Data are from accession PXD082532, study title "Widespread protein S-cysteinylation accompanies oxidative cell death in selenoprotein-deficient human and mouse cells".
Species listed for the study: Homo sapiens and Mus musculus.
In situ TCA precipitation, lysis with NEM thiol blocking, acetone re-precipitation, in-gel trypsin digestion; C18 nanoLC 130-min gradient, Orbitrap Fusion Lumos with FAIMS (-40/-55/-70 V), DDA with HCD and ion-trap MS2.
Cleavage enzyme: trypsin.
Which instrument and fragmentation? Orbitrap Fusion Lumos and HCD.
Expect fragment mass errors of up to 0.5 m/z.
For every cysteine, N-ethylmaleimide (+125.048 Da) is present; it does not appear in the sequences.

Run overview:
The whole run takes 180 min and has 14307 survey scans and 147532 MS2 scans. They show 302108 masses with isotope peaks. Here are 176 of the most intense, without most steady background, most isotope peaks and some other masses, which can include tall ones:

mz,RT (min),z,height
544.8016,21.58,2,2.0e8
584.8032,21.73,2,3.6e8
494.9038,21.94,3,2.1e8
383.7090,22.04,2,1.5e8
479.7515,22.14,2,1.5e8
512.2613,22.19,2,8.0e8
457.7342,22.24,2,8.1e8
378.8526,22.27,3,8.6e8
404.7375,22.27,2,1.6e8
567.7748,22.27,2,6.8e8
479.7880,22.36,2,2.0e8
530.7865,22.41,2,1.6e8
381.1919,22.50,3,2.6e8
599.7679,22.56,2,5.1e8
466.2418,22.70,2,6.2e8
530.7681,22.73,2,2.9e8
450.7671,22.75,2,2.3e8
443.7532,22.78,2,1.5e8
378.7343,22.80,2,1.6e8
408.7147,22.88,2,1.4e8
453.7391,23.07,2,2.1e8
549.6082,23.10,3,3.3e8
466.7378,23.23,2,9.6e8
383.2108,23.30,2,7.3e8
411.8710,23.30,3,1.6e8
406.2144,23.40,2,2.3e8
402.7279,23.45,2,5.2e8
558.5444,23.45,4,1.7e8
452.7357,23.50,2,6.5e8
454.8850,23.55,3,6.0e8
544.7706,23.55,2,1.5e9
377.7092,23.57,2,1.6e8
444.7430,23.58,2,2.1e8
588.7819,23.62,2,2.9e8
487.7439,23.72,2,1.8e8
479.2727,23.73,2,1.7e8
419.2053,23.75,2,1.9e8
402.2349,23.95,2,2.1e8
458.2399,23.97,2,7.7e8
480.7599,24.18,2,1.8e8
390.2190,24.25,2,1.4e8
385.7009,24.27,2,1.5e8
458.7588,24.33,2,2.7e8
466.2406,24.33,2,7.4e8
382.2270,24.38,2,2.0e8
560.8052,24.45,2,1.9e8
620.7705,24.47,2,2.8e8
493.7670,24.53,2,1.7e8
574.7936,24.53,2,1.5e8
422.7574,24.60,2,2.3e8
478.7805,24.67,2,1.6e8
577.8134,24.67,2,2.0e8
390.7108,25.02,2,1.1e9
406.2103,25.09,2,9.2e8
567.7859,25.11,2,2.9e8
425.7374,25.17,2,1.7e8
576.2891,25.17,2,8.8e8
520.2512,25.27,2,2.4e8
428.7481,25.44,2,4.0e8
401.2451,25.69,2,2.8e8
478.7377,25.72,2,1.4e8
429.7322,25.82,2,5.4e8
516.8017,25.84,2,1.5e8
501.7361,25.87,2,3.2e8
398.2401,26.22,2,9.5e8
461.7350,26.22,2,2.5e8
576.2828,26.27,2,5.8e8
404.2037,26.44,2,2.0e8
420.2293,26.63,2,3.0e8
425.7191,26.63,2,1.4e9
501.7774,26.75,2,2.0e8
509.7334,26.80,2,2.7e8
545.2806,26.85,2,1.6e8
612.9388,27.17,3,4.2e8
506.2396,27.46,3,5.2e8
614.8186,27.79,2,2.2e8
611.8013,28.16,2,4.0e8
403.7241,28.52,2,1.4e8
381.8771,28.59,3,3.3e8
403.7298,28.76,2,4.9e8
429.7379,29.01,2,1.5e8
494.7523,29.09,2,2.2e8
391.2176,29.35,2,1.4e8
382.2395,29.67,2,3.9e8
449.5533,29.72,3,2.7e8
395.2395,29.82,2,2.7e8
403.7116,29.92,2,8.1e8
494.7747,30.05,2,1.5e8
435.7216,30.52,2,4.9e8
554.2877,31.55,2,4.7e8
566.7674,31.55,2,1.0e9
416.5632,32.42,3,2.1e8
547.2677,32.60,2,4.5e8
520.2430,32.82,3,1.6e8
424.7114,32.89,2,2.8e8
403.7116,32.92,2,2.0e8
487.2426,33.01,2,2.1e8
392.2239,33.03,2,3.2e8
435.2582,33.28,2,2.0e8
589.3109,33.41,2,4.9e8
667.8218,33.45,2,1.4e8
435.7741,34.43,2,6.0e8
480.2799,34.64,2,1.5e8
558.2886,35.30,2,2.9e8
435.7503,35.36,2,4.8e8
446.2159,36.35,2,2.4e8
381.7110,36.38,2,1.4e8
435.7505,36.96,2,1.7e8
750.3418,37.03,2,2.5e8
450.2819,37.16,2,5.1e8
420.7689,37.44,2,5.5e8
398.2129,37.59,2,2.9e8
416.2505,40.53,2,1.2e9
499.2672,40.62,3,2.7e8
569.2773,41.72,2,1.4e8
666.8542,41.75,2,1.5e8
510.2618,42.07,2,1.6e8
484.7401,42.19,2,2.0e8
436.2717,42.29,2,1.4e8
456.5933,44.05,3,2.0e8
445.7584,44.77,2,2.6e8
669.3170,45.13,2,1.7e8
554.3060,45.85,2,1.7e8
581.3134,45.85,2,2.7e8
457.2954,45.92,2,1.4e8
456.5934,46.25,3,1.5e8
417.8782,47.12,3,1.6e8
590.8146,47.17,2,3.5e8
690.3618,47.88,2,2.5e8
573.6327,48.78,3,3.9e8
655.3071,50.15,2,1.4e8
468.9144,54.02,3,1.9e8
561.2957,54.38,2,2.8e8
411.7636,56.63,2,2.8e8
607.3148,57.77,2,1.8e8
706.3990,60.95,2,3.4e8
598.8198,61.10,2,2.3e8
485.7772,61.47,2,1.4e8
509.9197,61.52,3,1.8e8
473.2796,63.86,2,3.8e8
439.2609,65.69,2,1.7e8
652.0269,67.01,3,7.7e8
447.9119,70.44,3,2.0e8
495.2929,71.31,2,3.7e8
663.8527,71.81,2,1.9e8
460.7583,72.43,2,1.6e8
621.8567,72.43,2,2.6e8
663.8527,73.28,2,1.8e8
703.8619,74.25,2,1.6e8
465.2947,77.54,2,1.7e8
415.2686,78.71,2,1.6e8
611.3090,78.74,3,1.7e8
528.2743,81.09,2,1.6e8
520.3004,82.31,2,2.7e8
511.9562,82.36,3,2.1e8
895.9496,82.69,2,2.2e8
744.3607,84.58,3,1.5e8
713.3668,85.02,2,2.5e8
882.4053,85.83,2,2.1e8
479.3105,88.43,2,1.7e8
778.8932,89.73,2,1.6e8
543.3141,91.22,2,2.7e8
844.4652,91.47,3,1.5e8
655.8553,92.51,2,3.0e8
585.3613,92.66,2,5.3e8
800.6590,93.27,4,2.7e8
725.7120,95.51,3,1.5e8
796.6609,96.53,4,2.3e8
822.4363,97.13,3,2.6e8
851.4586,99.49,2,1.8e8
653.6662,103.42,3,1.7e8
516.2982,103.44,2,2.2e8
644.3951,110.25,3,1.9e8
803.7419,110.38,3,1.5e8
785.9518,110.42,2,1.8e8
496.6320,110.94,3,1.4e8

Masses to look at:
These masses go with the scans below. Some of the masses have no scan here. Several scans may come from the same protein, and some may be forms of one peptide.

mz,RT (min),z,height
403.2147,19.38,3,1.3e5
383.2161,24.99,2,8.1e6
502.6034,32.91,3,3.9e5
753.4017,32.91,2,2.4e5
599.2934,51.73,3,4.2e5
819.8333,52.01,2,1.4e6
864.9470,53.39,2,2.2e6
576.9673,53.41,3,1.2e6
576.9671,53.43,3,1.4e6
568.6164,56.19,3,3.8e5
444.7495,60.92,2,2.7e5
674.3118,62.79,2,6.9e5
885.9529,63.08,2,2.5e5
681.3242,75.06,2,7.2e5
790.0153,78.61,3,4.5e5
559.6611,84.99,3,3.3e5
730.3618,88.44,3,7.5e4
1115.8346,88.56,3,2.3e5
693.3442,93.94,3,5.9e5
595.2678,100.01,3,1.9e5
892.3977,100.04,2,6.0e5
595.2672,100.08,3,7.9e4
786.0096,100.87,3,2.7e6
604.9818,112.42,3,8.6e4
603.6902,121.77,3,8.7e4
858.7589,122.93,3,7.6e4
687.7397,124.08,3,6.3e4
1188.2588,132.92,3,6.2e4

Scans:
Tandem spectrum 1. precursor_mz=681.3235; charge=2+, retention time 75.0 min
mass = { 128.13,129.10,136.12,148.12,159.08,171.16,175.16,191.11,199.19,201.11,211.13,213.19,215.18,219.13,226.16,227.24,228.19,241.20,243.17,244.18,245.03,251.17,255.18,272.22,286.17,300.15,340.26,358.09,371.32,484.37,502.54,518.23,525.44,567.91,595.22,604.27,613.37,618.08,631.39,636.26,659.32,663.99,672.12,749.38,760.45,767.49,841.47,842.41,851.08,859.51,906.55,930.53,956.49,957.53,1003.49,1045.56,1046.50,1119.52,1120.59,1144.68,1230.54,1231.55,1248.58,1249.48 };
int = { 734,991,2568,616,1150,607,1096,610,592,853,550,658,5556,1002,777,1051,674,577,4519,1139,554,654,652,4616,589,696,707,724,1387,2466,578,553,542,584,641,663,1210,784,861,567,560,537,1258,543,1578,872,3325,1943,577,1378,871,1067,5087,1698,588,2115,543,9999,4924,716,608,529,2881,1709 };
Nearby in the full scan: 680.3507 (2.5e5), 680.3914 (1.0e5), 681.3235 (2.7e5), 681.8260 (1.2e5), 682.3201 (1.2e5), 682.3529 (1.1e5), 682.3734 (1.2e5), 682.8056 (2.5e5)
Best match: IEYDCELVPR
Confidence in the match: 99%
From: Protein RCC2 (RCC2, Q9P258, Homo sapiens)
Peak identities: 136.12 [imm Y], 175.16 [y1+], 215.18 [a2+], 226.16 [b2-NH3+], 243.17 [b2+], 255.18 [y2-NH3+], 272.22 [y2+], 371.32 [y3+], 484.37 [y4+], 613.37 [y5+], 672.12 [precursor-H2O++], 749.38 [b5+], 841.47 [y6+], 842.41 [y6+ isotope], 956.49 [y7+], 957.53 [y7+ isotope], 1119.52 [y8+], 1120.59 [y8+ isotope], 1230.54 [y9-H2O+], 1248.58 [y9+], 1249.48 [y9+ isotope]

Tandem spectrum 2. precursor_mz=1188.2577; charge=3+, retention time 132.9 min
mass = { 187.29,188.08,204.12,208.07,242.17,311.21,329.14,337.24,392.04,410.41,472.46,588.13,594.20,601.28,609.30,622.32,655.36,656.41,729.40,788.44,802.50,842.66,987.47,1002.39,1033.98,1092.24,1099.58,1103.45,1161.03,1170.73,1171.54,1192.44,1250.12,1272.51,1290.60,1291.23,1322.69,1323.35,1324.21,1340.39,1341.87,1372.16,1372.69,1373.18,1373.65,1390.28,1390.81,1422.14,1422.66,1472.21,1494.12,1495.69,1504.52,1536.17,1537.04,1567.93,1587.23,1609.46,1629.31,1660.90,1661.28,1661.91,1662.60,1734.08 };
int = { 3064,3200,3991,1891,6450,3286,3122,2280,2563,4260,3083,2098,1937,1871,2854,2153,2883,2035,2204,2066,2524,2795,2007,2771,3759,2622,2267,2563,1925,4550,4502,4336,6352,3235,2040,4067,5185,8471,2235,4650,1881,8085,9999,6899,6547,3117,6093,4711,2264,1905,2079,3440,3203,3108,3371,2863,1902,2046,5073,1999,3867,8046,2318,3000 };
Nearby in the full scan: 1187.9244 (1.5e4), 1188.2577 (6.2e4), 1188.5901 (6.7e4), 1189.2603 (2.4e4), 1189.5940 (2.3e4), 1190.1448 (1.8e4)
Best match: LQSVEYVVFDEADRLFEM[Oxidation]GFAEQLQEIIAR at M+1
Confidence in the match: 90%
From: ATP-dependent RNA helicase DDX54 (DDX54, Q8TDD1, Homo sapiens)
Peak identities: 242.17 [b2+], 311.21 [b3-H2O+], 329.14 [b3+], 472.46 [y4+], 601.28 [y5+], 655.36 [b11++], 729.40 [y6+], 802.50 [b7-NH3+], 842.66 [y7+], 1033.98 [y17++], 1099.58 [y9+], 1170.73 [y10+], 1322.69 [y22++], 1372.16 [y23++], 1422.14 [y24++], 1472.21 [b25-H2O++], 1495.69 [b13+], 1567.93 [y26++], 1661.28 [y28++]

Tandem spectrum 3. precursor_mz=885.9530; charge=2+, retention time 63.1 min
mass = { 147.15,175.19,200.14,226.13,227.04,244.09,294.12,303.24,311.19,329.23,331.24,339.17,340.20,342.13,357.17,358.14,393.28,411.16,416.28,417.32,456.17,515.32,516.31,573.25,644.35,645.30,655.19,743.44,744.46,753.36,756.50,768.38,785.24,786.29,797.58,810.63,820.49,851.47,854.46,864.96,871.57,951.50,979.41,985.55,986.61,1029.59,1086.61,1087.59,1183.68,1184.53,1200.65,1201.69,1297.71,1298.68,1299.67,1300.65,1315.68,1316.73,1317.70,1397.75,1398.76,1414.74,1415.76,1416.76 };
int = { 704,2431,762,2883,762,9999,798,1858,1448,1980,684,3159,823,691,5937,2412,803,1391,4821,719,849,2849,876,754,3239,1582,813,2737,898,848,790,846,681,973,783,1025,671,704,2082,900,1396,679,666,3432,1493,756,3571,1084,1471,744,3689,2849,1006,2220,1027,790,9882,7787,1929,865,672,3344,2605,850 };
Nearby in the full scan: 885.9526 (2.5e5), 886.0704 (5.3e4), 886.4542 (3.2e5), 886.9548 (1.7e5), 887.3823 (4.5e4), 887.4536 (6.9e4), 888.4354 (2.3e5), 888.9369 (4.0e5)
Best match: [Acetyl]-SNLVDNTNQVEVLQR
Confidence in the match: 75%
From: ATP-dependent RNA helicase DDX19A (DDX19A, Q9NUU7, Homo sapiens) (or a close relative), if the peptide is right
Peak identities: 175.19 [y1+], 226.13 [b2-H2O+], 244.09 [b2+], 303.24 [y2+], 329.23 [a3+], 339.17 [b3-H2O+], 357.17 [b3+], 416.28 [y3+], 417.32 [y3+ isotope], 456.17 [b4+], 515.32 [y4+], 516.31 [y4+ isotope], 644.35 [y5+], 645.30 [y5+ isotope], 743.44 [y6+], 744.46 [y6+ isotope], 768.38 [b7-H2O+], 786.29 [b7+], 854.46 [y7-NH3+], 871.57 [y7+], 985.55 [y8+], 986.61 [y8+ isotope], 1086.61 [y9+], 1087.59 [y9+ isotope], 1183.68 [y10-NH3+], 1184.53 [y10-NH3+ isotope], 1200.65 [y10+], 1201.69 [y10+ isotope], 1297.71 [y11-H2O+], 1298.68 [y11-NH3+], 1299.67 [y11-NH3+ isotope], 1315.68 [y11+], 1316.73 [y11+ isotope], 1397.75 [y12-NH3+], 1398.76 [y12-NH3+ isotope], 1414.74 [y12+], 1415.76 [y12+ isotope]

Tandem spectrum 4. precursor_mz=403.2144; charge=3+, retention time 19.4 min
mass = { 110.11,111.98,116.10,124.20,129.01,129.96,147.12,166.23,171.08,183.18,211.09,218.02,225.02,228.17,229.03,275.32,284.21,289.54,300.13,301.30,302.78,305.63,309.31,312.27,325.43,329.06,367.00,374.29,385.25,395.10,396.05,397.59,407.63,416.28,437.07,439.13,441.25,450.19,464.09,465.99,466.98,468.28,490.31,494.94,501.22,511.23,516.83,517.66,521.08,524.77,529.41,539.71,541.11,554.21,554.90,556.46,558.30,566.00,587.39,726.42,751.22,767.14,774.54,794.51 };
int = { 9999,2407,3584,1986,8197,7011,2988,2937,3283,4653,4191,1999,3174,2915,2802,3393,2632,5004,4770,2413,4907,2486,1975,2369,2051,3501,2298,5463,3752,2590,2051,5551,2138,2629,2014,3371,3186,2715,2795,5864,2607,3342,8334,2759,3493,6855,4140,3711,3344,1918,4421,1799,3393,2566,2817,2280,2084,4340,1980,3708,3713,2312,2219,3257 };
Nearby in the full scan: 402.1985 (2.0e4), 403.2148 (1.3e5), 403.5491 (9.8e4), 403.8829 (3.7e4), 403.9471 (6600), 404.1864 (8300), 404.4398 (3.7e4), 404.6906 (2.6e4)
Best match: no peptide assigned

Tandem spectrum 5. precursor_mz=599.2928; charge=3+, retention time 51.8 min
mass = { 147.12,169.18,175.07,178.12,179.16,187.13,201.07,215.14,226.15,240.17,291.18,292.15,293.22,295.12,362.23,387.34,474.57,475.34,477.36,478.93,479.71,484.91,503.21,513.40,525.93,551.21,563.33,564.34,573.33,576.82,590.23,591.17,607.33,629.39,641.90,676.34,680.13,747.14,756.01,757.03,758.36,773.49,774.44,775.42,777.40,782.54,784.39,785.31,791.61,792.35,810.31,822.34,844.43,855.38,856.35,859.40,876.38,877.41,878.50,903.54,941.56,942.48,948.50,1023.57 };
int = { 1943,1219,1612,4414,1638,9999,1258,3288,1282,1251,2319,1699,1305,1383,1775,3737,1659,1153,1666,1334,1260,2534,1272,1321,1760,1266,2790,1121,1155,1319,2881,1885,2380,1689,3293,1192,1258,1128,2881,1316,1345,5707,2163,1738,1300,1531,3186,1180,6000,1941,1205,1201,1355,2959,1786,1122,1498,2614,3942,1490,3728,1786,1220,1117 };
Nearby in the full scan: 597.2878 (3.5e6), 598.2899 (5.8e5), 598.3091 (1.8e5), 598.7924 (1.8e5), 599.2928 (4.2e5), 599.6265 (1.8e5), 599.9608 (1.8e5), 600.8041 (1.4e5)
Best match: DVACGANHTLVLDSQK
Confidence in the match: 99%
From: Protein RCC2 (RCC2, Q9P258, Homo sapiens)
Peak identities: 147.12 [y1+], 187.13 [a2+], 215.14 [b2+], 362.23 [y3+], 477.36 [y4+], 590.23 [y5+], 641.90 [y12++], 756.01 [y13++], 791.61 [y14++], 903.54 [y8+]

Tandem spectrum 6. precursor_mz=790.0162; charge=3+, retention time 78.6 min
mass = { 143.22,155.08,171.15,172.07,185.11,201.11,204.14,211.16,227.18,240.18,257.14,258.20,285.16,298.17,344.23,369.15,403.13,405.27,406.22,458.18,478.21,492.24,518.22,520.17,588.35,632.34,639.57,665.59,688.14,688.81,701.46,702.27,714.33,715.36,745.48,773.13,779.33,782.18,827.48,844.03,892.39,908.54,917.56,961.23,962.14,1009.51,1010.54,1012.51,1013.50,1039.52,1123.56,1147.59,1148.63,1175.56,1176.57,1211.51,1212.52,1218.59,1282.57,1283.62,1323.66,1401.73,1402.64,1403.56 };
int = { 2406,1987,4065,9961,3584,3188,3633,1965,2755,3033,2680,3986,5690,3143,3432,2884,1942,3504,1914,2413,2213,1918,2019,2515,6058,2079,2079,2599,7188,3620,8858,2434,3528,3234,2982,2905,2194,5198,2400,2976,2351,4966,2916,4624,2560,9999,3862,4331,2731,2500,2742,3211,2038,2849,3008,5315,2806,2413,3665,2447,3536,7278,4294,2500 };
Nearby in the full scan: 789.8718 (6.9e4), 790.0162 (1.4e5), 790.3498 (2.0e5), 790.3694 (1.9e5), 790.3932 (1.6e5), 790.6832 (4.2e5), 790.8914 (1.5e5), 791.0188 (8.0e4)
Best match: GNLYSFGCPEYGQLGHNSDGK
Confidence in the match: 99%
From: Protein RCC2 (RCC2, Q9P258, Homo sapiens)
Peak identities: 143.22 [b3++], 155.08 [b2-NH3+], 172.07 [b2+], 204.14 [y2+], 257.14 [a3+], 285.16 [b3+], 406.22 [y4+], 478.21 [y9++], 518.22 [b5-NH3+], 520.17 [y5+], 588.35 [y11++], 701.46 [y13++], 714.33 [y7+], 827.48 [y8+], 844.03 [y15++], 917.56 [y16++], 961.23 [y17++], 1012.51 [y10+], 1013.50 [y10+ isotope], 1175.56 [y11+], 1401.73 [y13+], 1402.64 [y13+ isotope]

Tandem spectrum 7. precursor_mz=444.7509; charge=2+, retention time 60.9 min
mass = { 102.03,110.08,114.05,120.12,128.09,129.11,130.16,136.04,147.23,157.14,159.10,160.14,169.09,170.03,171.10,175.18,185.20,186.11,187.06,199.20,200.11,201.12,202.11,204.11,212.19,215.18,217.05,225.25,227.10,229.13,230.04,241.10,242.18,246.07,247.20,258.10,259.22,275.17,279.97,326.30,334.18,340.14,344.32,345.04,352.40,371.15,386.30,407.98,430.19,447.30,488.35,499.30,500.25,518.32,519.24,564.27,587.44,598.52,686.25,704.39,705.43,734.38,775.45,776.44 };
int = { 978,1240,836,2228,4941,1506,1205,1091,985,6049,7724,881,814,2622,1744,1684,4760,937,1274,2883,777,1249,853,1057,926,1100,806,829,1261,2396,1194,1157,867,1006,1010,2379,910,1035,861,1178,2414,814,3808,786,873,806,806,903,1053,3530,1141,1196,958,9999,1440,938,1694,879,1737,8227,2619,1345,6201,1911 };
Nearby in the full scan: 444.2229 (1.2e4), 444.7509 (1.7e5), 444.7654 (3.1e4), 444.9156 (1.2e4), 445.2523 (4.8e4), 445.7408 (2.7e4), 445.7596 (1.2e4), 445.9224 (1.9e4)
Best match: IAEGFVPR
Confidence in the match: 95%
From: N-acetyl-D-glucosamine kinase (Nagk, D3YXG2, Mus musculus)
Peak identities: 120.12 [imm F], 157.14 [a2+], 175.18 [y1+], 185.20 [b2+], 371.15 [b4+ or y3+], 518.32 [y4+], 519.24 [y4+ isotope], 704.39 [y6+], 705.43 [y6+ isotope], 775.45 [y7+], 776.44 [y7+ isotope]

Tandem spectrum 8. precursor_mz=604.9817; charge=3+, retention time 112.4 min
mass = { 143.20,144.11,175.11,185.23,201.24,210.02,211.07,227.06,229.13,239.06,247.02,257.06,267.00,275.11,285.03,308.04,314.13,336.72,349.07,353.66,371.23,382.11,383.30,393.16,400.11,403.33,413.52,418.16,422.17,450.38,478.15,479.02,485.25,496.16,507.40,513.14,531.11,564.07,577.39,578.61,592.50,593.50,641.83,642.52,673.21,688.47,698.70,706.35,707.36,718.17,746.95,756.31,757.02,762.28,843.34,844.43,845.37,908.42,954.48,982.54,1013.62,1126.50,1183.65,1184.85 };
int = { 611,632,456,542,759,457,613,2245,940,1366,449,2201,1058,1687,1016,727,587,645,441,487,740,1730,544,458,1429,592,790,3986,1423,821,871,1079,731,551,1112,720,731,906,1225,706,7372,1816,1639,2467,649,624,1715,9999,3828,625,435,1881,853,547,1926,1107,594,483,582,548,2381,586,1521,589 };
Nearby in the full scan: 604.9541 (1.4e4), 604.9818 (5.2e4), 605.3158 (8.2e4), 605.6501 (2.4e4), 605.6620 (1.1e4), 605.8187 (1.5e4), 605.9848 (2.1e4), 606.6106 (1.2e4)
Best match: [Acetyl]-EMDLVGLGLHPLFSSR
Confidence in the match: 65%
From: ATP-dependent RNA helicase DDX54 (DDX54, Q8TDD1, Homo sapiens), if the peptide is right
Peak identities: 144.11 [a1+], 175.11 [y1+], 275.11 [a2+], 285.03 [b2-H2O+], 349.07 [y3+], 353.66 [y6++], 400.11 [b3-H2O+], 418.16 [b3+], 479.02 [y8++], 496.16 [y4+], 507.40 [y9++], 513.14 [b4-H2O+], 531.11 [b4+], 564.07 [y10++], 592.50 [y11++], 641.83 [y12++], 688.47 [y6-H2O+], 698.70 [y13++], 706.35 [y6+], 707.36 [y6+ isotope], 746.95 [y14-H2O++], 756.31 [y14++], 843.34 [y7+], 844.43 [y7+ isotope], 1013.62 [y9+], 1126.50 [y10+], 1183.65 [y11+], 1184.85 [y11+ isotope]

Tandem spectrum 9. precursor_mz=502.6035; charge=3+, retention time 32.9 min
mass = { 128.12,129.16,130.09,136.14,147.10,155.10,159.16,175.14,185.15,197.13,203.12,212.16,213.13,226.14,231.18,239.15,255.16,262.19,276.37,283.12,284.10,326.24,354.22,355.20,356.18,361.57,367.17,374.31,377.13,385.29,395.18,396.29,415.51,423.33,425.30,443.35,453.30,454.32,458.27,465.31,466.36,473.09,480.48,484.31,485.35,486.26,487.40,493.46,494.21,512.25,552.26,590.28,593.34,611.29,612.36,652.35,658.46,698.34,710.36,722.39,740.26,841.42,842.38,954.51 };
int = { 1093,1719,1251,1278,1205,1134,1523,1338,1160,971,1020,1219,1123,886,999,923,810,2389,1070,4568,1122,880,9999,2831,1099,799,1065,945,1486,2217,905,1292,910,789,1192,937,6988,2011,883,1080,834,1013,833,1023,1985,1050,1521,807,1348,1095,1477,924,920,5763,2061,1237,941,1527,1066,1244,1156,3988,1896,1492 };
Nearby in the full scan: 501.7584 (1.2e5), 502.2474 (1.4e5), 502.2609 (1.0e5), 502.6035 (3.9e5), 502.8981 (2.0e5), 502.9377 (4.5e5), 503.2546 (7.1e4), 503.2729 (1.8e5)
Best match: [Delta:H(2)C(2)]-AGGAAVVITEPEHTK
Confidence in the match: 90%
From: Protein RCC2 (RCC2, Q9P258, Homo sapiens)
Peak identities: 129.16 [y1-H2O+], 147.10 [y1+], 155.10 [b2+], 212.16 [b3+], 231.18 [y2-NH3+], 255.16 [a4+], 283.12 [b4+], 326.24 [a5+], 354.22 [b5+], 355.20 [b5+ isotope], 361.57 [y6-H2O++], 385.29 [y3+], 425.30 [a6+], 453.30 [b6+], 454.32 [b6+ isotope], 552.26 [b7+ or b12-H2O++], 593.34 [y5-H2O+], 611.29 [y5+], 722.39 [y6-H2O+], 740.26 [y6+], 841.42 [y7+], 842.38 [y7+ isotope], 954.51 [y8+]

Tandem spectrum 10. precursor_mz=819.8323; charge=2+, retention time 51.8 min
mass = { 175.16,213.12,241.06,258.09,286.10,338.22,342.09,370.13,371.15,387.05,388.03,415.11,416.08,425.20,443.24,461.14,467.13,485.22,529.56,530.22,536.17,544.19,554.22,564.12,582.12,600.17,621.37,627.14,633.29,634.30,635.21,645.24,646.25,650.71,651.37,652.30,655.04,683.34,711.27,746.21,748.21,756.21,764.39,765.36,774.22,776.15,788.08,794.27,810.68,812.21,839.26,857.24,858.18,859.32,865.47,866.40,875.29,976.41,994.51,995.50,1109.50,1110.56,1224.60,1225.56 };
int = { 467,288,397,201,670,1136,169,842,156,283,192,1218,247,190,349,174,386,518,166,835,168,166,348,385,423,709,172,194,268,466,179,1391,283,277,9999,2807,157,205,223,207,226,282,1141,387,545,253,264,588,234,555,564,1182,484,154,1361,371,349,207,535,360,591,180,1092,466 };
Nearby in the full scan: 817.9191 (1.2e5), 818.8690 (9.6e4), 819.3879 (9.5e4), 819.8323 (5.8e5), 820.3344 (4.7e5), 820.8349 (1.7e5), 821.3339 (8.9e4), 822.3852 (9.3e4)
Best match: CGEDDETIPSEYR
Confidence in the match: 99%
From: Calpastatin (CAST, P20810, Homo sapiens)
Peak identities: 175.16 [y1+], 258.09 [a2+], 286.10 [b2+], 338.22 [y2+], 415.11 [b3+], 416.08 [b3+ isotope], 467.13 [y3+], 530.22 [b4+], 554.22 [y4+], 633.29 [y5-H2O+], 634.30 [y5-NH3+], 635.21 [y5-NH3+ isotope], 645.24 [b5+], 646.25 [b5+ isotope], 651.37 [y5+], 652.30 [y5+ isotope], 756.21 [b6-H2O+], 764.39 [y6+], 765.36 [y6+ isotope], 774.22 [b6+], 857.24 [b7-H2O+], 858.18 [b7-H2O+ isotope], 865.47 [y7+], 866.40 [y7+ isotope], 875.29 [b7+], 976.41 [y8-H2O+], 994.51 [y8+], 995.50 [y8+ isotope], 1109.50 [y9+], 1110.56 [y9+ isotope], 1224.60 [y10+], 1225.56 [y10+ isotope]

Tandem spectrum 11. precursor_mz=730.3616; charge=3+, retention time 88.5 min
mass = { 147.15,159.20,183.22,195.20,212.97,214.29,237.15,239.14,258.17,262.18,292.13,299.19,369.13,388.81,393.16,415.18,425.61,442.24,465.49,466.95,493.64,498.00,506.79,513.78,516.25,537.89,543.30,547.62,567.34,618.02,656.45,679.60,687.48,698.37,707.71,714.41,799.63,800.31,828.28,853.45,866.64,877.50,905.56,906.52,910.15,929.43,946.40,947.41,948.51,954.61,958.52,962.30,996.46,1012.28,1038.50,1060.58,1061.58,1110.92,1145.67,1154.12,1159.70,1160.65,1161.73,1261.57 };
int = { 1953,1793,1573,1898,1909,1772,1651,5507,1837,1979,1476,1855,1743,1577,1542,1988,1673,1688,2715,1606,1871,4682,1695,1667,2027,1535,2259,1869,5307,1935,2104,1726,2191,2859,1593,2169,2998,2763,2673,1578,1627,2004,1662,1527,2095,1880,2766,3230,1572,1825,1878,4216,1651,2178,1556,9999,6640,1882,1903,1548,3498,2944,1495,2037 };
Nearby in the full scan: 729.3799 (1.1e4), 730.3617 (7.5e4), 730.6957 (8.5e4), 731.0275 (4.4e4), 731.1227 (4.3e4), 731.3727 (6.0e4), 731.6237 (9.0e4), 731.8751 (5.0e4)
Best match: THGTGIM[Oxidation]NTTVNFTYQFLK
Confidence in the match: 99%
From: WASH complex subunit 4 (WASHC4, Q2M389, Homo sapiens)
Peak identities: 147.15 [y1+], 239.14 [b2+], 465.49 [b9++], 506.79 [b10-H2O++], 567.34 [b6+], 698.37 [y5+], 714.41 [b7+], 799.63 [y6+], 828.28 [b8+ or b15++], 929.43 [b9+], 946.40 [y7+], 947.41 [y16++], 1060.58 [y8+], 1061.58 [y8+ isotope], 1159.70 [y9+], 1160.65 [y9+ isotope]

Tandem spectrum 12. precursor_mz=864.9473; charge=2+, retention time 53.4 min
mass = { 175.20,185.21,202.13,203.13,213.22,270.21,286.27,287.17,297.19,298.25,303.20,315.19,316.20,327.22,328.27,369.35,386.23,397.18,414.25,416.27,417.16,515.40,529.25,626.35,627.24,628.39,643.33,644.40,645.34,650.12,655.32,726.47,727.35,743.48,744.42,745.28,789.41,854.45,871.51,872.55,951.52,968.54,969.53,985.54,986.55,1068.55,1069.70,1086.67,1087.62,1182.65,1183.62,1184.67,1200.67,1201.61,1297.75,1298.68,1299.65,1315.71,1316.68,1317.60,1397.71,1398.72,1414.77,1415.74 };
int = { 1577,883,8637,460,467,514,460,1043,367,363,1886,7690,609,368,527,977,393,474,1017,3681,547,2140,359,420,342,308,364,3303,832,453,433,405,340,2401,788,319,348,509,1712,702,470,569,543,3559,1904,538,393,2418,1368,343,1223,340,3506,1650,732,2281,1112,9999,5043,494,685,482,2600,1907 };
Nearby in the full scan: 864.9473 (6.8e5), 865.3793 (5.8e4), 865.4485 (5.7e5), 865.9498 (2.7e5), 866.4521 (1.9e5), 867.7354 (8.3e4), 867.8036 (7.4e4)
Best match: SNLVDNTNQVEVLQR
Confidence in the match: 99%
From: ATP-dependent RNA helicase DDX19A (DDX19A, Q9NUU7, Homo sapiens) (or a close relative)
Peak identities: 175.20 [y1+], 185.21 [b2-NH3+], 202.13 [b2+], 286.27 [y2-NH3+], 287.17 [a3+], 297.19 [b3-H2O+], 303.20 [y2+], 315.19 [b3+], 386.23 [a4+], 397.18 [b4-NH3+], 414.25 [b4+], 416.27 [y3+], 417.16 [y3+ isotope], 515.40 [y4+], 529.25 [b5+], 643.33 [b6+], 644.40 [y5+], 645.34 [y5+ isotope], 743.48 [y6+], 744.42 [b7+], 745.28 [b7+ isotope], 854.45 [y7-NH3+], 871.51 [y7+], 872.55 [y7+ isotope], 985.54 [y8+], 1086.67 [y9+], 1087.62 [y9+ isotope], 1182.65 [y10-H2O+], 1183.62 [y10-NH3+], 1184.67 [y10-NH3+ isotope], 1200.67 [y10+], 1201.61 [y10+ isotope], 1297.75 [y11-H2O+], 1298.68 [y11-NH3+], 1299.65 [y11-NH3+ isotope], 1315.71 [y11+], 1316.68 [y11+ isotope], 1397.71 [y12-NH3+], 1414.77 [y12+], 1415.74 [y12+ isotope]

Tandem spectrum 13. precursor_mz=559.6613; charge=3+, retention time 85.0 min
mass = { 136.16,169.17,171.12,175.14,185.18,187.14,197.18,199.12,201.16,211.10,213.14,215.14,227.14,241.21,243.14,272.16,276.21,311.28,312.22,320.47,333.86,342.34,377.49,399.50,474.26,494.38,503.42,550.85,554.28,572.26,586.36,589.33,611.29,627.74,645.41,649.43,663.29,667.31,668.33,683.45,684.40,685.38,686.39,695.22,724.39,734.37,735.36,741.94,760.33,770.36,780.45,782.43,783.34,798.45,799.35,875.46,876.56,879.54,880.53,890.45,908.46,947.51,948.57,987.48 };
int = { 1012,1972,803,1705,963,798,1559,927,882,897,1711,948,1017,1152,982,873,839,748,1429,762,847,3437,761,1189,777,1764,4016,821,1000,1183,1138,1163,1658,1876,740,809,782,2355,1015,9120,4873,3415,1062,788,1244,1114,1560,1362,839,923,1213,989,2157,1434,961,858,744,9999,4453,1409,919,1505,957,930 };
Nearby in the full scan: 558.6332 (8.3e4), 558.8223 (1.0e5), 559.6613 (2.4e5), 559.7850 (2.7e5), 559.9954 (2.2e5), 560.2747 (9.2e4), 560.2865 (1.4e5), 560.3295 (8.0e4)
Best match: [Acetyl]-TKDGQILPVPNVVVR
Confidence in the match: 65%
From: Protein RCC2 (RCC2, Q9P258, Homo sapiens), if the peptide is right
Peak identities: 175.14 [y1+], 187.14 [y3++], 272.16 [b2+], 342.34 [y6++], 554.28 [b5-H2O+], 572.26 [b5+], 586.36 [y5+], 667.31 [b6-H2O+], 683.45 [y6+], 684.40 [y6+ isotope], 780.45 [b7-H2O+], 782.43 [y7+], 798.45 [b7+], 799.35 [b7+ isotope], 879.54 [y8+], 880.53 [y8+ isotope]

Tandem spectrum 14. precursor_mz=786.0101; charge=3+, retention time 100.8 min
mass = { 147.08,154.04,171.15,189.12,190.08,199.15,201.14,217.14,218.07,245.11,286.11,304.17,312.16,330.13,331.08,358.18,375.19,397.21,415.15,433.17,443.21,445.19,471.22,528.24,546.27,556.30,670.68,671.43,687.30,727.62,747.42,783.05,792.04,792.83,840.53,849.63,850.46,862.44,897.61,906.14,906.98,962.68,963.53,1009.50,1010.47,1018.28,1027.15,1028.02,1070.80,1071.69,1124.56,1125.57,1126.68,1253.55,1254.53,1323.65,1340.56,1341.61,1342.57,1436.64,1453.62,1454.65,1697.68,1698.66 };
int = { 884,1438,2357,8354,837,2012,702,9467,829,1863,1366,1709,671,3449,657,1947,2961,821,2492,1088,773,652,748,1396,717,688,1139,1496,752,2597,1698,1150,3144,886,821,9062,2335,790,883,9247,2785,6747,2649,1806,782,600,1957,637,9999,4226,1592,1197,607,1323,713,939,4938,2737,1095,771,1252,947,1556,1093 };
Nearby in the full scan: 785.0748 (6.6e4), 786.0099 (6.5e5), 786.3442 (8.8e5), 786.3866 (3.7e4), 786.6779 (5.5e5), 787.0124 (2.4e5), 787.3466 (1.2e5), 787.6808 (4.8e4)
Best match: SESELIDELSEDFDRSECK
Confidence in the match: 99%
From: Calpastatin (CAST, P20810, Homo sapiens)
Peak identities: 147.08 [y1+], 189.12 [a2+], 199.15 [b2-H2O+], 217.14 [b2+], 286.11 [b3-H2O+], 304.17 [b3+], 330.13 [b6++], 358.18 [y2-NH3+], 375.19 [y2+], 415.15 [b4-H2O+], 433.17 [b4+], 528.24 [b5-H2O+], 546.27 [b5+], 670.68 [y10++], 727.62 [y11++], 747.42 [y5+], 783.05 [y12-H2O++], 792.04 [y12++], 840.53 [y13-H2O++], 849.63 [y13++], 862.44 [y6+], 906.14 [y14++], 962.68 [y15++], 1009.50 [y7+], 1010.47 [y7+ isotope], 1027.15 [y16++], 1070.80 [y17++], 1124.56 [y8+], 1125.57 [y8+ isotope], 1253.55 [y9+], 1254.53 [y9+ isotope], 1340.56 [y10+], 1341.61 [y10+ isotope], 1436.64 [y11-NH3+], 1453.62 [y11+], 1454.65 [y11+ isotope], 1697.68 [y13+], 1698.66 [y13+ isotope]

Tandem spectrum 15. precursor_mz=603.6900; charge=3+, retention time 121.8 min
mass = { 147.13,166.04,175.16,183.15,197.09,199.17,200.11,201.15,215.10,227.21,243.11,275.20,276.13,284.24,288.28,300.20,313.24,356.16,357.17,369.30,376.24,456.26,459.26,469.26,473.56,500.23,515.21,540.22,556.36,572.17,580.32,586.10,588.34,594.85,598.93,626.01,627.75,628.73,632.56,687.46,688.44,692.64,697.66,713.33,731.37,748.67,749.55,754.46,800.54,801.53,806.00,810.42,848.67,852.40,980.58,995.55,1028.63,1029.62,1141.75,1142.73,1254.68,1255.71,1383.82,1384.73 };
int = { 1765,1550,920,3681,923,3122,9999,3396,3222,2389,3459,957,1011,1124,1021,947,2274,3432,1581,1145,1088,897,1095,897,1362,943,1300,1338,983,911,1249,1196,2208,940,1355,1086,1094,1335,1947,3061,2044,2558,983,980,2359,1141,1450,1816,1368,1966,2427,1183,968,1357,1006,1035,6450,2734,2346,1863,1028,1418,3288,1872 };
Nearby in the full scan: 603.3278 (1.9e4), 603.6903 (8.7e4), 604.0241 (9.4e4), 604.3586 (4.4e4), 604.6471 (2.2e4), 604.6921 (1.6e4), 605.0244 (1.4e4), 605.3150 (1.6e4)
Best match: AQIIELLCIVEALKK
Confidence in the match: 99%
From: CD2-associated protein (CD2AP, Q9Y5K6, Homo sapiens)
Peak identities: 147.13 [y1+], 183.15 [b2-NH3+], 200.11 [b2+], 275.20 [y2+], 313.24 [b3+], 459.26 [y4+], 515.21 [y8++], 580.32 [y14+++], 588.34 [y5+], 627.75 [y10++], 687.46 [y6+], 692.64 [y11++], 800.54 [y7+], 1028.63 [y8+], 1029.62 [y8+ isotope], 1141.75 [y9+], 1142.73 [y9+ isotope], 1254.68 [y10+], 1383.82 [y11+], 1384.73 [y11+ isotope]

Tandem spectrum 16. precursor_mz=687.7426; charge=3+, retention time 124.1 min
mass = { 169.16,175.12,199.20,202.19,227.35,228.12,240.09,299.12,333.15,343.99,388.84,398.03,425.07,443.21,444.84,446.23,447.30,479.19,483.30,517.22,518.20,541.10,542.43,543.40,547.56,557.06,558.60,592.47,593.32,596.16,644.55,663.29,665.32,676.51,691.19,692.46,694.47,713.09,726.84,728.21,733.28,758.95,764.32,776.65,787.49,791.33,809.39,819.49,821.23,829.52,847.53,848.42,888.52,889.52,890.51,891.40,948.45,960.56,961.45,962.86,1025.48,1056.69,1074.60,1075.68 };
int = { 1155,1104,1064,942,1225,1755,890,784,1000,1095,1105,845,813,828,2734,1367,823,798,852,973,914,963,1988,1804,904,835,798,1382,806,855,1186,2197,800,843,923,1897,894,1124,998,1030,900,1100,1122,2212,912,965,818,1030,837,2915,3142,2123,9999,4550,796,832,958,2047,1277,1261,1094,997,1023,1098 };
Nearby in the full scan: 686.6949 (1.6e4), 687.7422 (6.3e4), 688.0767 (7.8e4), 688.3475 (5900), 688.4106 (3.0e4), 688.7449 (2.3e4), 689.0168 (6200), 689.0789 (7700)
Best match: [Acetyl]-EHLGLALALNVPVFVVVTK
Confidence in the match: 75%
From: GTP-binding protein 1 (GTPBP1, O00178, Homo sapiens), if the peptide is right
Peak identities: 240.09 [b4++], 388.84 [b7++], 446.23 [y4+], 479.19 [b4+], 592.47 [b5+], 663.29 [b6+], 692.46 [y6+], 758.95 [b14++], 791.33 [y7+], 829.52 [b8-H2O+], 847.53 [b8+], 848.42 [b8+ isotope], 888.52 [y8+], 889.52 [y8+ isotope], 960.56 [b9+], 961.45 [b9+ isotope], 1074.60 [b10+]

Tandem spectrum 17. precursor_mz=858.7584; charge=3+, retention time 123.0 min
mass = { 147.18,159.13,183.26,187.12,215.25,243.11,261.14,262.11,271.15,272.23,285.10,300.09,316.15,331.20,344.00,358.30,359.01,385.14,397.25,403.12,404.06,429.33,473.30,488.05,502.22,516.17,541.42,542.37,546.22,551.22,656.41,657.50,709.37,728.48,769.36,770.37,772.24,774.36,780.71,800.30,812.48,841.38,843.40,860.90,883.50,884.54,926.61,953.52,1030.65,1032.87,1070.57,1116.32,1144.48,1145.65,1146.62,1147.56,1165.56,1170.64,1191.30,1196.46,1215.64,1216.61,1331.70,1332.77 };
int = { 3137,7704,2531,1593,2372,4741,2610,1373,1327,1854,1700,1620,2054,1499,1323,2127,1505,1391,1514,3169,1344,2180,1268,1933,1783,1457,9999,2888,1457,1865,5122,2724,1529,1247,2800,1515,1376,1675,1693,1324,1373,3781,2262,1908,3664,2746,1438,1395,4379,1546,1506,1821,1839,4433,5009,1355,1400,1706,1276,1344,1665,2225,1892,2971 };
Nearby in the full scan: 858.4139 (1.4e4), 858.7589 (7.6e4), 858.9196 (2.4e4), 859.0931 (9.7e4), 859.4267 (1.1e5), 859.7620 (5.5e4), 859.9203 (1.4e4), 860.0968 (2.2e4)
Best match: IEDALDDSIGDVWDFNLDPIALK
Confidence in the match: 99%
From: WASH complex subunit 4 (WASHC4, Q2M389, Homo sapiens)
Peak identities: 147.18 [y1+], 159.13 [imm W], 215.25 [a2+ or b4++], 243.11 [b2+], 331.20 [y3+], 358.30 [b3+], 429.33 [b4+], 541.42 [y5+], 656.41 [y6+], 769.36 [y7+], 770.37 [y7+ isotope], 772.24 [b7+], 841.38 [b8-H2O+], 883.50 [y8+], 1030.65 [y9+], 1144.48 [b11+], 1145.65 [y10+], 1331.70 [y11+]

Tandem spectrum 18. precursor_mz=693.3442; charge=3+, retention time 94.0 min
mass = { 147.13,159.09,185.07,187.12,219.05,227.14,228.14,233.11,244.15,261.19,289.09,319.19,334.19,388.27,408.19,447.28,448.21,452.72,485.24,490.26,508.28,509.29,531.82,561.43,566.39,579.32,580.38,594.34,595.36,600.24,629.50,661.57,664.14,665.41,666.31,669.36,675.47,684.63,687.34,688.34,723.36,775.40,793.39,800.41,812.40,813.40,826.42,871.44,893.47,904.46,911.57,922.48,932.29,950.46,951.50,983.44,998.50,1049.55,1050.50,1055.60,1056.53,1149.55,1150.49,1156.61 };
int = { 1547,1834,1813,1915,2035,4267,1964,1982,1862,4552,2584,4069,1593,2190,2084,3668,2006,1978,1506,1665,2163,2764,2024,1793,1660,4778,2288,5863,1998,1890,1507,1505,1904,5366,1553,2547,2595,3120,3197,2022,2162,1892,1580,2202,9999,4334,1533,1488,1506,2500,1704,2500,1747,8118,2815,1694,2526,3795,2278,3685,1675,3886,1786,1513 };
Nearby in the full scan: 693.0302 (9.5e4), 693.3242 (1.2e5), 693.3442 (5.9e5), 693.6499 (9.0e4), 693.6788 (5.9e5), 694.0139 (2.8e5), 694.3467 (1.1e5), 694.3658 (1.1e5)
Best match: [Acetyl]-NHTLALTETGSVFAFGENK
Confidence in the match: 50%
From: Protein RCC2 (RCC2, Q9P258, Homo sapiens), if the peptide is right
Peak identities: 147.13 [y1+], 244.15 [y2-NH3+], 261.19 [y2+], 447.28 [y4+], 490.26 [b4-H2O+], 508.28 [b4+], 531.82 [b10-H2O++], 579.32 [b5+], 580.38 [b5+ isotope], 594.34 [y5+], 595.36 [y5+ isotope], 665.41 [y6+], 666.31 [y6+ isotope], 687.34 [precursor-H2O+++], 775.40 [b7-H2O+], 793.39 [b7+], 812.40 [y7+], 813.40 [y7+ isotope], 904.46 [b8-H2O+], 911.57 [y8+], 922.48 [b8+], 998.50 [y9+], 1055.60 [y10+], 1056.53 [y10+ isotope], 1149.55 [b11-H2O+], 1150.49 [b11-H2O+ isotope], 1156.61 [y11+]

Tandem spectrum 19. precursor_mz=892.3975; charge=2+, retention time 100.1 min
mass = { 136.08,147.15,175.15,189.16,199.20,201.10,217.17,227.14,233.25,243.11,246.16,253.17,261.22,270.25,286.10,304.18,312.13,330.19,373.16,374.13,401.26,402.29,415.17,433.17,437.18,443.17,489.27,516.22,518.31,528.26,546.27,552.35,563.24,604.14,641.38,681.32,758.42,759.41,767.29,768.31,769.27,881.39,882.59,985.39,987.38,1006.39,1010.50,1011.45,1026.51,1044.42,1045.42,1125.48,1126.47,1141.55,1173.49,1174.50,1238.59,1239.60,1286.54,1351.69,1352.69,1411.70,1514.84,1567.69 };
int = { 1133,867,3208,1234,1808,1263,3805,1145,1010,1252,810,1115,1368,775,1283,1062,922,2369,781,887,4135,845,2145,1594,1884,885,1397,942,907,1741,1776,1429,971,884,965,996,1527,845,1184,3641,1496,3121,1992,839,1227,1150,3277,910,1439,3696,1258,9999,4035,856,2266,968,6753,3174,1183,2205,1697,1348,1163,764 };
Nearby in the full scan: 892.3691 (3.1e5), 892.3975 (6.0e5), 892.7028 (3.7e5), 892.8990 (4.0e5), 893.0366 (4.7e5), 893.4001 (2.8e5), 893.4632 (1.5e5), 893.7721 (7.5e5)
Against scan 14, this peptide measures about 572.23 Da lighter. The peaks in common include that scan's b2+, b3+, b4+ and b5+. Moved by the same mass: that scan's y5+ to 175.15 (y1+ here), y7+ to 437.18 (y3+ here), y8+ to 552.35 (y4+ here), y9+ to 681.32 (y5+ here), y10+ to 768.31 (y6+ here).
Best match: SESELIDELSEDFDR
Confidence in the match: 99%
From: Calpastatin (CAST, P20810, Homo sapiens)
Peak identities: 175.15 [y1+], 189.16 [a2+], 199.20 [b2-H2O+], 217.17 [b2+], 286.10 [b3-H2O+], 304.18 [b3+], 415.17 [b4-H2O+], 433.17 [b4+], 437.18 [y3+], 518.31 [a5+], 528.26 [b5-H2O+], 546.27 [b5+], 552.35 [y4+], 563.24 [y9++], 641.38 [b6-H2O+], 681.32 [y5+], 768.31 [y6+], 769.27 [y6+ isotope], 881.39 [y7+], 882.59 [y7+ isotope], 1010.50 [y8+], 1011.45 [y8+ isotope], 1125.48 [y9+], 1126.47 [y9+ isotope], 1238.59 [y10+], 1239.60 [y10+ isotope], 1351.69 [y11+], 1352.69 [y11+ isotope], 1567.69 [y13+]

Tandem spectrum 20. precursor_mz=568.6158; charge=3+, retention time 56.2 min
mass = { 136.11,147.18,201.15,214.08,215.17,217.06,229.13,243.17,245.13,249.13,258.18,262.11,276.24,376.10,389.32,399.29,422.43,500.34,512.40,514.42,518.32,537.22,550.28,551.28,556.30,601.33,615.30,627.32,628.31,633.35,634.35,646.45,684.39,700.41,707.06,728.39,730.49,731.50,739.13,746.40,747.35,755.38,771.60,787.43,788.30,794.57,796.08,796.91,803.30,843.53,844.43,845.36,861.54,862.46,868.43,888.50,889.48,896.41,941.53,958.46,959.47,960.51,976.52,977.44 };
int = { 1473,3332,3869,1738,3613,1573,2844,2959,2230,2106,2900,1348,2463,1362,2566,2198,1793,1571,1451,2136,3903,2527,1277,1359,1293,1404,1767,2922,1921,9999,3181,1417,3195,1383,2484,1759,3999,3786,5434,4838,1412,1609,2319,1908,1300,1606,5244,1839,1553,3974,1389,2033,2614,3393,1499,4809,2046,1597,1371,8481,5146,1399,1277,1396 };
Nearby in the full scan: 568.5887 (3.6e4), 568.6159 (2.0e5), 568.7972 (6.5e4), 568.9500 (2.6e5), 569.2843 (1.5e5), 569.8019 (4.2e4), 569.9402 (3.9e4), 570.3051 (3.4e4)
Best match: IERLDTDDLDEIEK
Confidence in the match: 99%
From: ATP-dependent RNA helicase DDX19A (DDX19A, Q9NUU7, Homo sapiens) (or a close relative)
Peak identities: 147.18 [y1+], 215.17 [a2+], 243.17 [b2+], 258.18 [y2-H2O+], 276.24 [y2+], 389.32 [y3+], 399.29 [b3+], 422.43 [b7++ or y7-H2O++], 500.34 [y4-H2O+], 512.40 [b4+], 518.32 [y4+], 615.30 [y5-H2O+], 627.32 [b5+], 633.35 [y5+], 634.35 [y5+ isotope], 700.41 [a6+], 728.39 [b6+], 746.40 [y6+], 747.35 [y6+ isotope], 796.08 [y13++], 843.53 [b7+], 844.43 [b7+ isotope], 861.54 [y7+], 958.46 [b8+], 959.47 [b8+ isotope], 976.52 [y8+]

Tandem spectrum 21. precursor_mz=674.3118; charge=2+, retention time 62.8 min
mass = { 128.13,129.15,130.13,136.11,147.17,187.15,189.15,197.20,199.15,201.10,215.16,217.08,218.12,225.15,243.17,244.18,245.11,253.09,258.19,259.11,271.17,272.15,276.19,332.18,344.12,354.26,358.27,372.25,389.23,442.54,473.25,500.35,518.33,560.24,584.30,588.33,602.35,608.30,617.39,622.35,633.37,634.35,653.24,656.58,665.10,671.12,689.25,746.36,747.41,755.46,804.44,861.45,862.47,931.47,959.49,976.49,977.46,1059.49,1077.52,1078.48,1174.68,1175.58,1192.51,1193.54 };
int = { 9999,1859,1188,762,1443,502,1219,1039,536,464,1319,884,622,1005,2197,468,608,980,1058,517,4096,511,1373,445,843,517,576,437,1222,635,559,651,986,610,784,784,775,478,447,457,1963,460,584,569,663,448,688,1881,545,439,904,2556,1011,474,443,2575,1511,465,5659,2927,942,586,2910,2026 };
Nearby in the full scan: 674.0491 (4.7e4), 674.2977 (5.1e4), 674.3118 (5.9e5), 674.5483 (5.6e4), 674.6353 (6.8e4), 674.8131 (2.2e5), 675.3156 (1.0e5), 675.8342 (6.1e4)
Relative to scan 20, the neutral mass is about 356.22 Da lighter. Shared peaks include scan 20's y1+, y2+, y3+, y4+, y5+, y6+, y7+ and y8+. Moved by the same mass: scan 20's b5+ to 271.17 (b2+ here), b8+ to 602.35 (b5+ here).
Best match: [Acetyl]-LDTDDLDEIEK
Confidence in the match: 75%
From: ATP-dependent RNA helicase DDX19A (DDX19A, Q9NUU7, Homo sapiens) (or a close relative), if the peptide is right
Peak identities: 128.13 [a1+], 147.17 [y1+], 243.17 [a2+], 253.09 [b2-H2O+], 258.19 [y2-H2O+], 271.17 [b2+], 276.19 [y2+], 344.12 [a3+], 354.26 [b3-H2O+], 389.23 [y3+], 500.35 [y4-H2O+], 518.33 [y4+], 584.30 [b5-H2O+], 602.35 [b5+], 633.37 [y5+], 634.35 [y5+ isotope], 746.36 [y6+], 747.41 [y6+ isotope], 861.45 [y7+], 862.47 [y7+ isotope], 931.47 [a8+], 976.49 [y8+], 977.46 [y8+ isotope], 1059.49 [y9-H2O+], 1077.52 [y9+], 1078.48 [y9+ isotope], 1192.51 [y10+], 1193.54 [y10+ isotope]

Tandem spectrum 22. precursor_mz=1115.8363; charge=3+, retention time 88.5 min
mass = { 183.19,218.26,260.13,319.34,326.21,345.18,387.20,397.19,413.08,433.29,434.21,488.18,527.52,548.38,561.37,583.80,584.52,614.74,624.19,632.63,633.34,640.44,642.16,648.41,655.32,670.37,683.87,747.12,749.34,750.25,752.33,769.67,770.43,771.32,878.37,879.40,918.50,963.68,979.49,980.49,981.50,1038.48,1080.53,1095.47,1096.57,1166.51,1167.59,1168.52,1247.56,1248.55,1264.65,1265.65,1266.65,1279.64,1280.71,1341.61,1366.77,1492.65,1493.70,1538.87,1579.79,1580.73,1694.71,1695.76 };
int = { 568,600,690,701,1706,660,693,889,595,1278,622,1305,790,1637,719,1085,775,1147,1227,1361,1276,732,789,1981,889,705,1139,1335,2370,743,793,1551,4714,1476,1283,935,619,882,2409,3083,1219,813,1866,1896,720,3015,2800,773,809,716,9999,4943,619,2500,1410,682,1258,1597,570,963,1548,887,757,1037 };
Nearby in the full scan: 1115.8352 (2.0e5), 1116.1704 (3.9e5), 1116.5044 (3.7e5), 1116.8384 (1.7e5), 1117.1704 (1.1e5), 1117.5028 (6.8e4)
Best match: KPADDQDPIDALSGDLDSCPSTTETSQNTAK
Confidence in the match: 99%
From: Calpastatin (CAST, P20810, Homo sapiens)
Peak identities: 218.26 [y2+], 319.34 [y3+], 433.29 [y4+], 548.38 [b10++], 561.37 [y5+], 583.80 [b11++], 584.52 [y11++], 640.44 [b12++], 648.41 [y6+], 655.32 [b6+], 683.87 [b13++], 747.12 [y13++], 749.34 [y7+], 750.25 [y7+ isotope], 752.33 [b7-H2O+], 769.67 [b15++], 878.37 [y8+], 918.50 [b18-H2O++], 979.49 [y9+], 980.49 [b9+], 981.50 [b9+ isotope], 1080.53 [y10+], 1095.47 [b10+], 1096.57 [b10+ isotope], 1166.51 [b11+], 1167.59 [y11+], 1168.52 [y11+ isotope], 1247.56 [y12-NH3+], 1248.55 [y12-NH3+ isotope], 1264.65 [y12+], 1265.65 [y12+ isotope], 1279.64 [b12+], 1280.71 [b12+ isotope], 1366.77 [b13+], 1492.65 [y13+], 1493.70 [y13+ isotope], 1579.79 [y14+], 1580.73 [y14+ isotope], 1694.71 [y15+]

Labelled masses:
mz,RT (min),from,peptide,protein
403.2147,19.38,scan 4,no label,-
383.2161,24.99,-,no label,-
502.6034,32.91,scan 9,[Delta:H(2)C(2)]-AGGAAVVITEPEHTK,RCC2
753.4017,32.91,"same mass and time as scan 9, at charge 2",[Delta:H(2)C(2)]-AGGAAVVITEPEHTK,RCC2
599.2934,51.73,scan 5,DVACGANHTLVLDSQK,RCC2
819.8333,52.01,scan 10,CGEDDETIPSEYR,CAST
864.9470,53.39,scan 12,SNLVDNTNQVEVLQR,DDX19A (or a close relative)
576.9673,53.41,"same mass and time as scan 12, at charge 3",SNLVDNTNQVEVLQR,DDX19A (or a close relative)
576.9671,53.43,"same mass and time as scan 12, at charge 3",SNLVDNTNQVEVLQR,DDX19A (or a close relative)
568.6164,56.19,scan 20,IERLDTDDLDEIEK,DDX19A (or a close relative)
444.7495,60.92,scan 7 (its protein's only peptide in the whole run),IAEGFVPR,Nagk (rests on one peptide)
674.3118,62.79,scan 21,[Acetyl]-LDTDDLDEIEK (uncertain),"DDX19A (or a close relative), if the peptide is right"
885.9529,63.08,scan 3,[Acetyl]-SNLVDNTNQVEVLQR (uncertain),"DDX19A (or a close relative), if the peptide is right"
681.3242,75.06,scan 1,IEYDCELVPR,RCC2
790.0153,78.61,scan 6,GNLYSFGCPEYGQLGHNSDGK,RCC2
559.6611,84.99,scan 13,[Acetyl]-TKDGQILPVPNVVVR (uncertain),"RCC2, if the peptide is right"
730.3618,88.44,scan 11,THGTGIM[Oxidation]NTTVNFTYQFLK,WASHC4
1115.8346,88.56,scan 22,KPADDQDPIDALSGDLDSCPSTTETSQNTAK,CAST
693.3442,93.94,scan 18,[Acetyl]-NHTLALTETGSVFAFGENK (uncertain),"RCC2, if the peptide is right"
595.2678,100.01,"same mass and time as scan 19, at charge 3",SESELIDELSEDFDR,CAST
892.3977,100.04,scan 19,SESELIDELSEDFDR,CAST
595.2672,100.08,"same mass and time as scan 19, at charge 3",SESELIDELSEDFDR,CAST
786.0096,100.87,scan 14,SESELIDELSEDFDRSECK,CAST
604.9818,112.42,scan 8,[Acetyl]-EMDLVGLGLHPLFSSR (uncertain),"DDX54, if the peptide is right"
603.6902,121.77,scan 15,AQIIELLCIVEALKK,CD2AP
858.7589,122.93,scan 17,IEDALDDSIGDVWDFNLDPIALK,WASHC4
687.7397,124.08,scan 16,[Acetyl]-EHLGLALALNVPVFVVVTK (uncertain),"GTPBP1, if the peptide is right"
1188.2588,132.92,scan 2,LQSVEYVVFDEADRLFEM[Oxidation]GFAEQLQEIIAR at M+1,DDX54

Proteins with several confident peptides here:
- Scans 1, 5, 6 and 9: 4 peptides of Protein RCC2 (RCC2, Q9P258, Homo sapiens). These scans cover residues 78-92, 273-293, 301-310 and 334-349 of its 522 residues. Scans 13 and 18 may belong here too.
- Scans 10, 14, 19 and 22: 4 peptides of Calpastatin (CAST, P20810, Homo sapiens). These scans cover residues 328-340, 364-382 and 643-673 of its 708 residues.
- Scans 11 and 17: 2 peptides of WASH complex subunit 4 (WASHC4, Q2M389, Homo sapiens). These scans cover residues 45-67 and 829-847 of its 1173 residues.
- Scans 12 and 20: 2 peptides of ATP-dependent RNA helicase DDX19A (DDX19A, Q9NUU7, Homo sapiens). These scans cover residues 67-81 and 462-475 of its 478 residues. Each could also come from a close relative. Scans 3 and 21 may belong here too.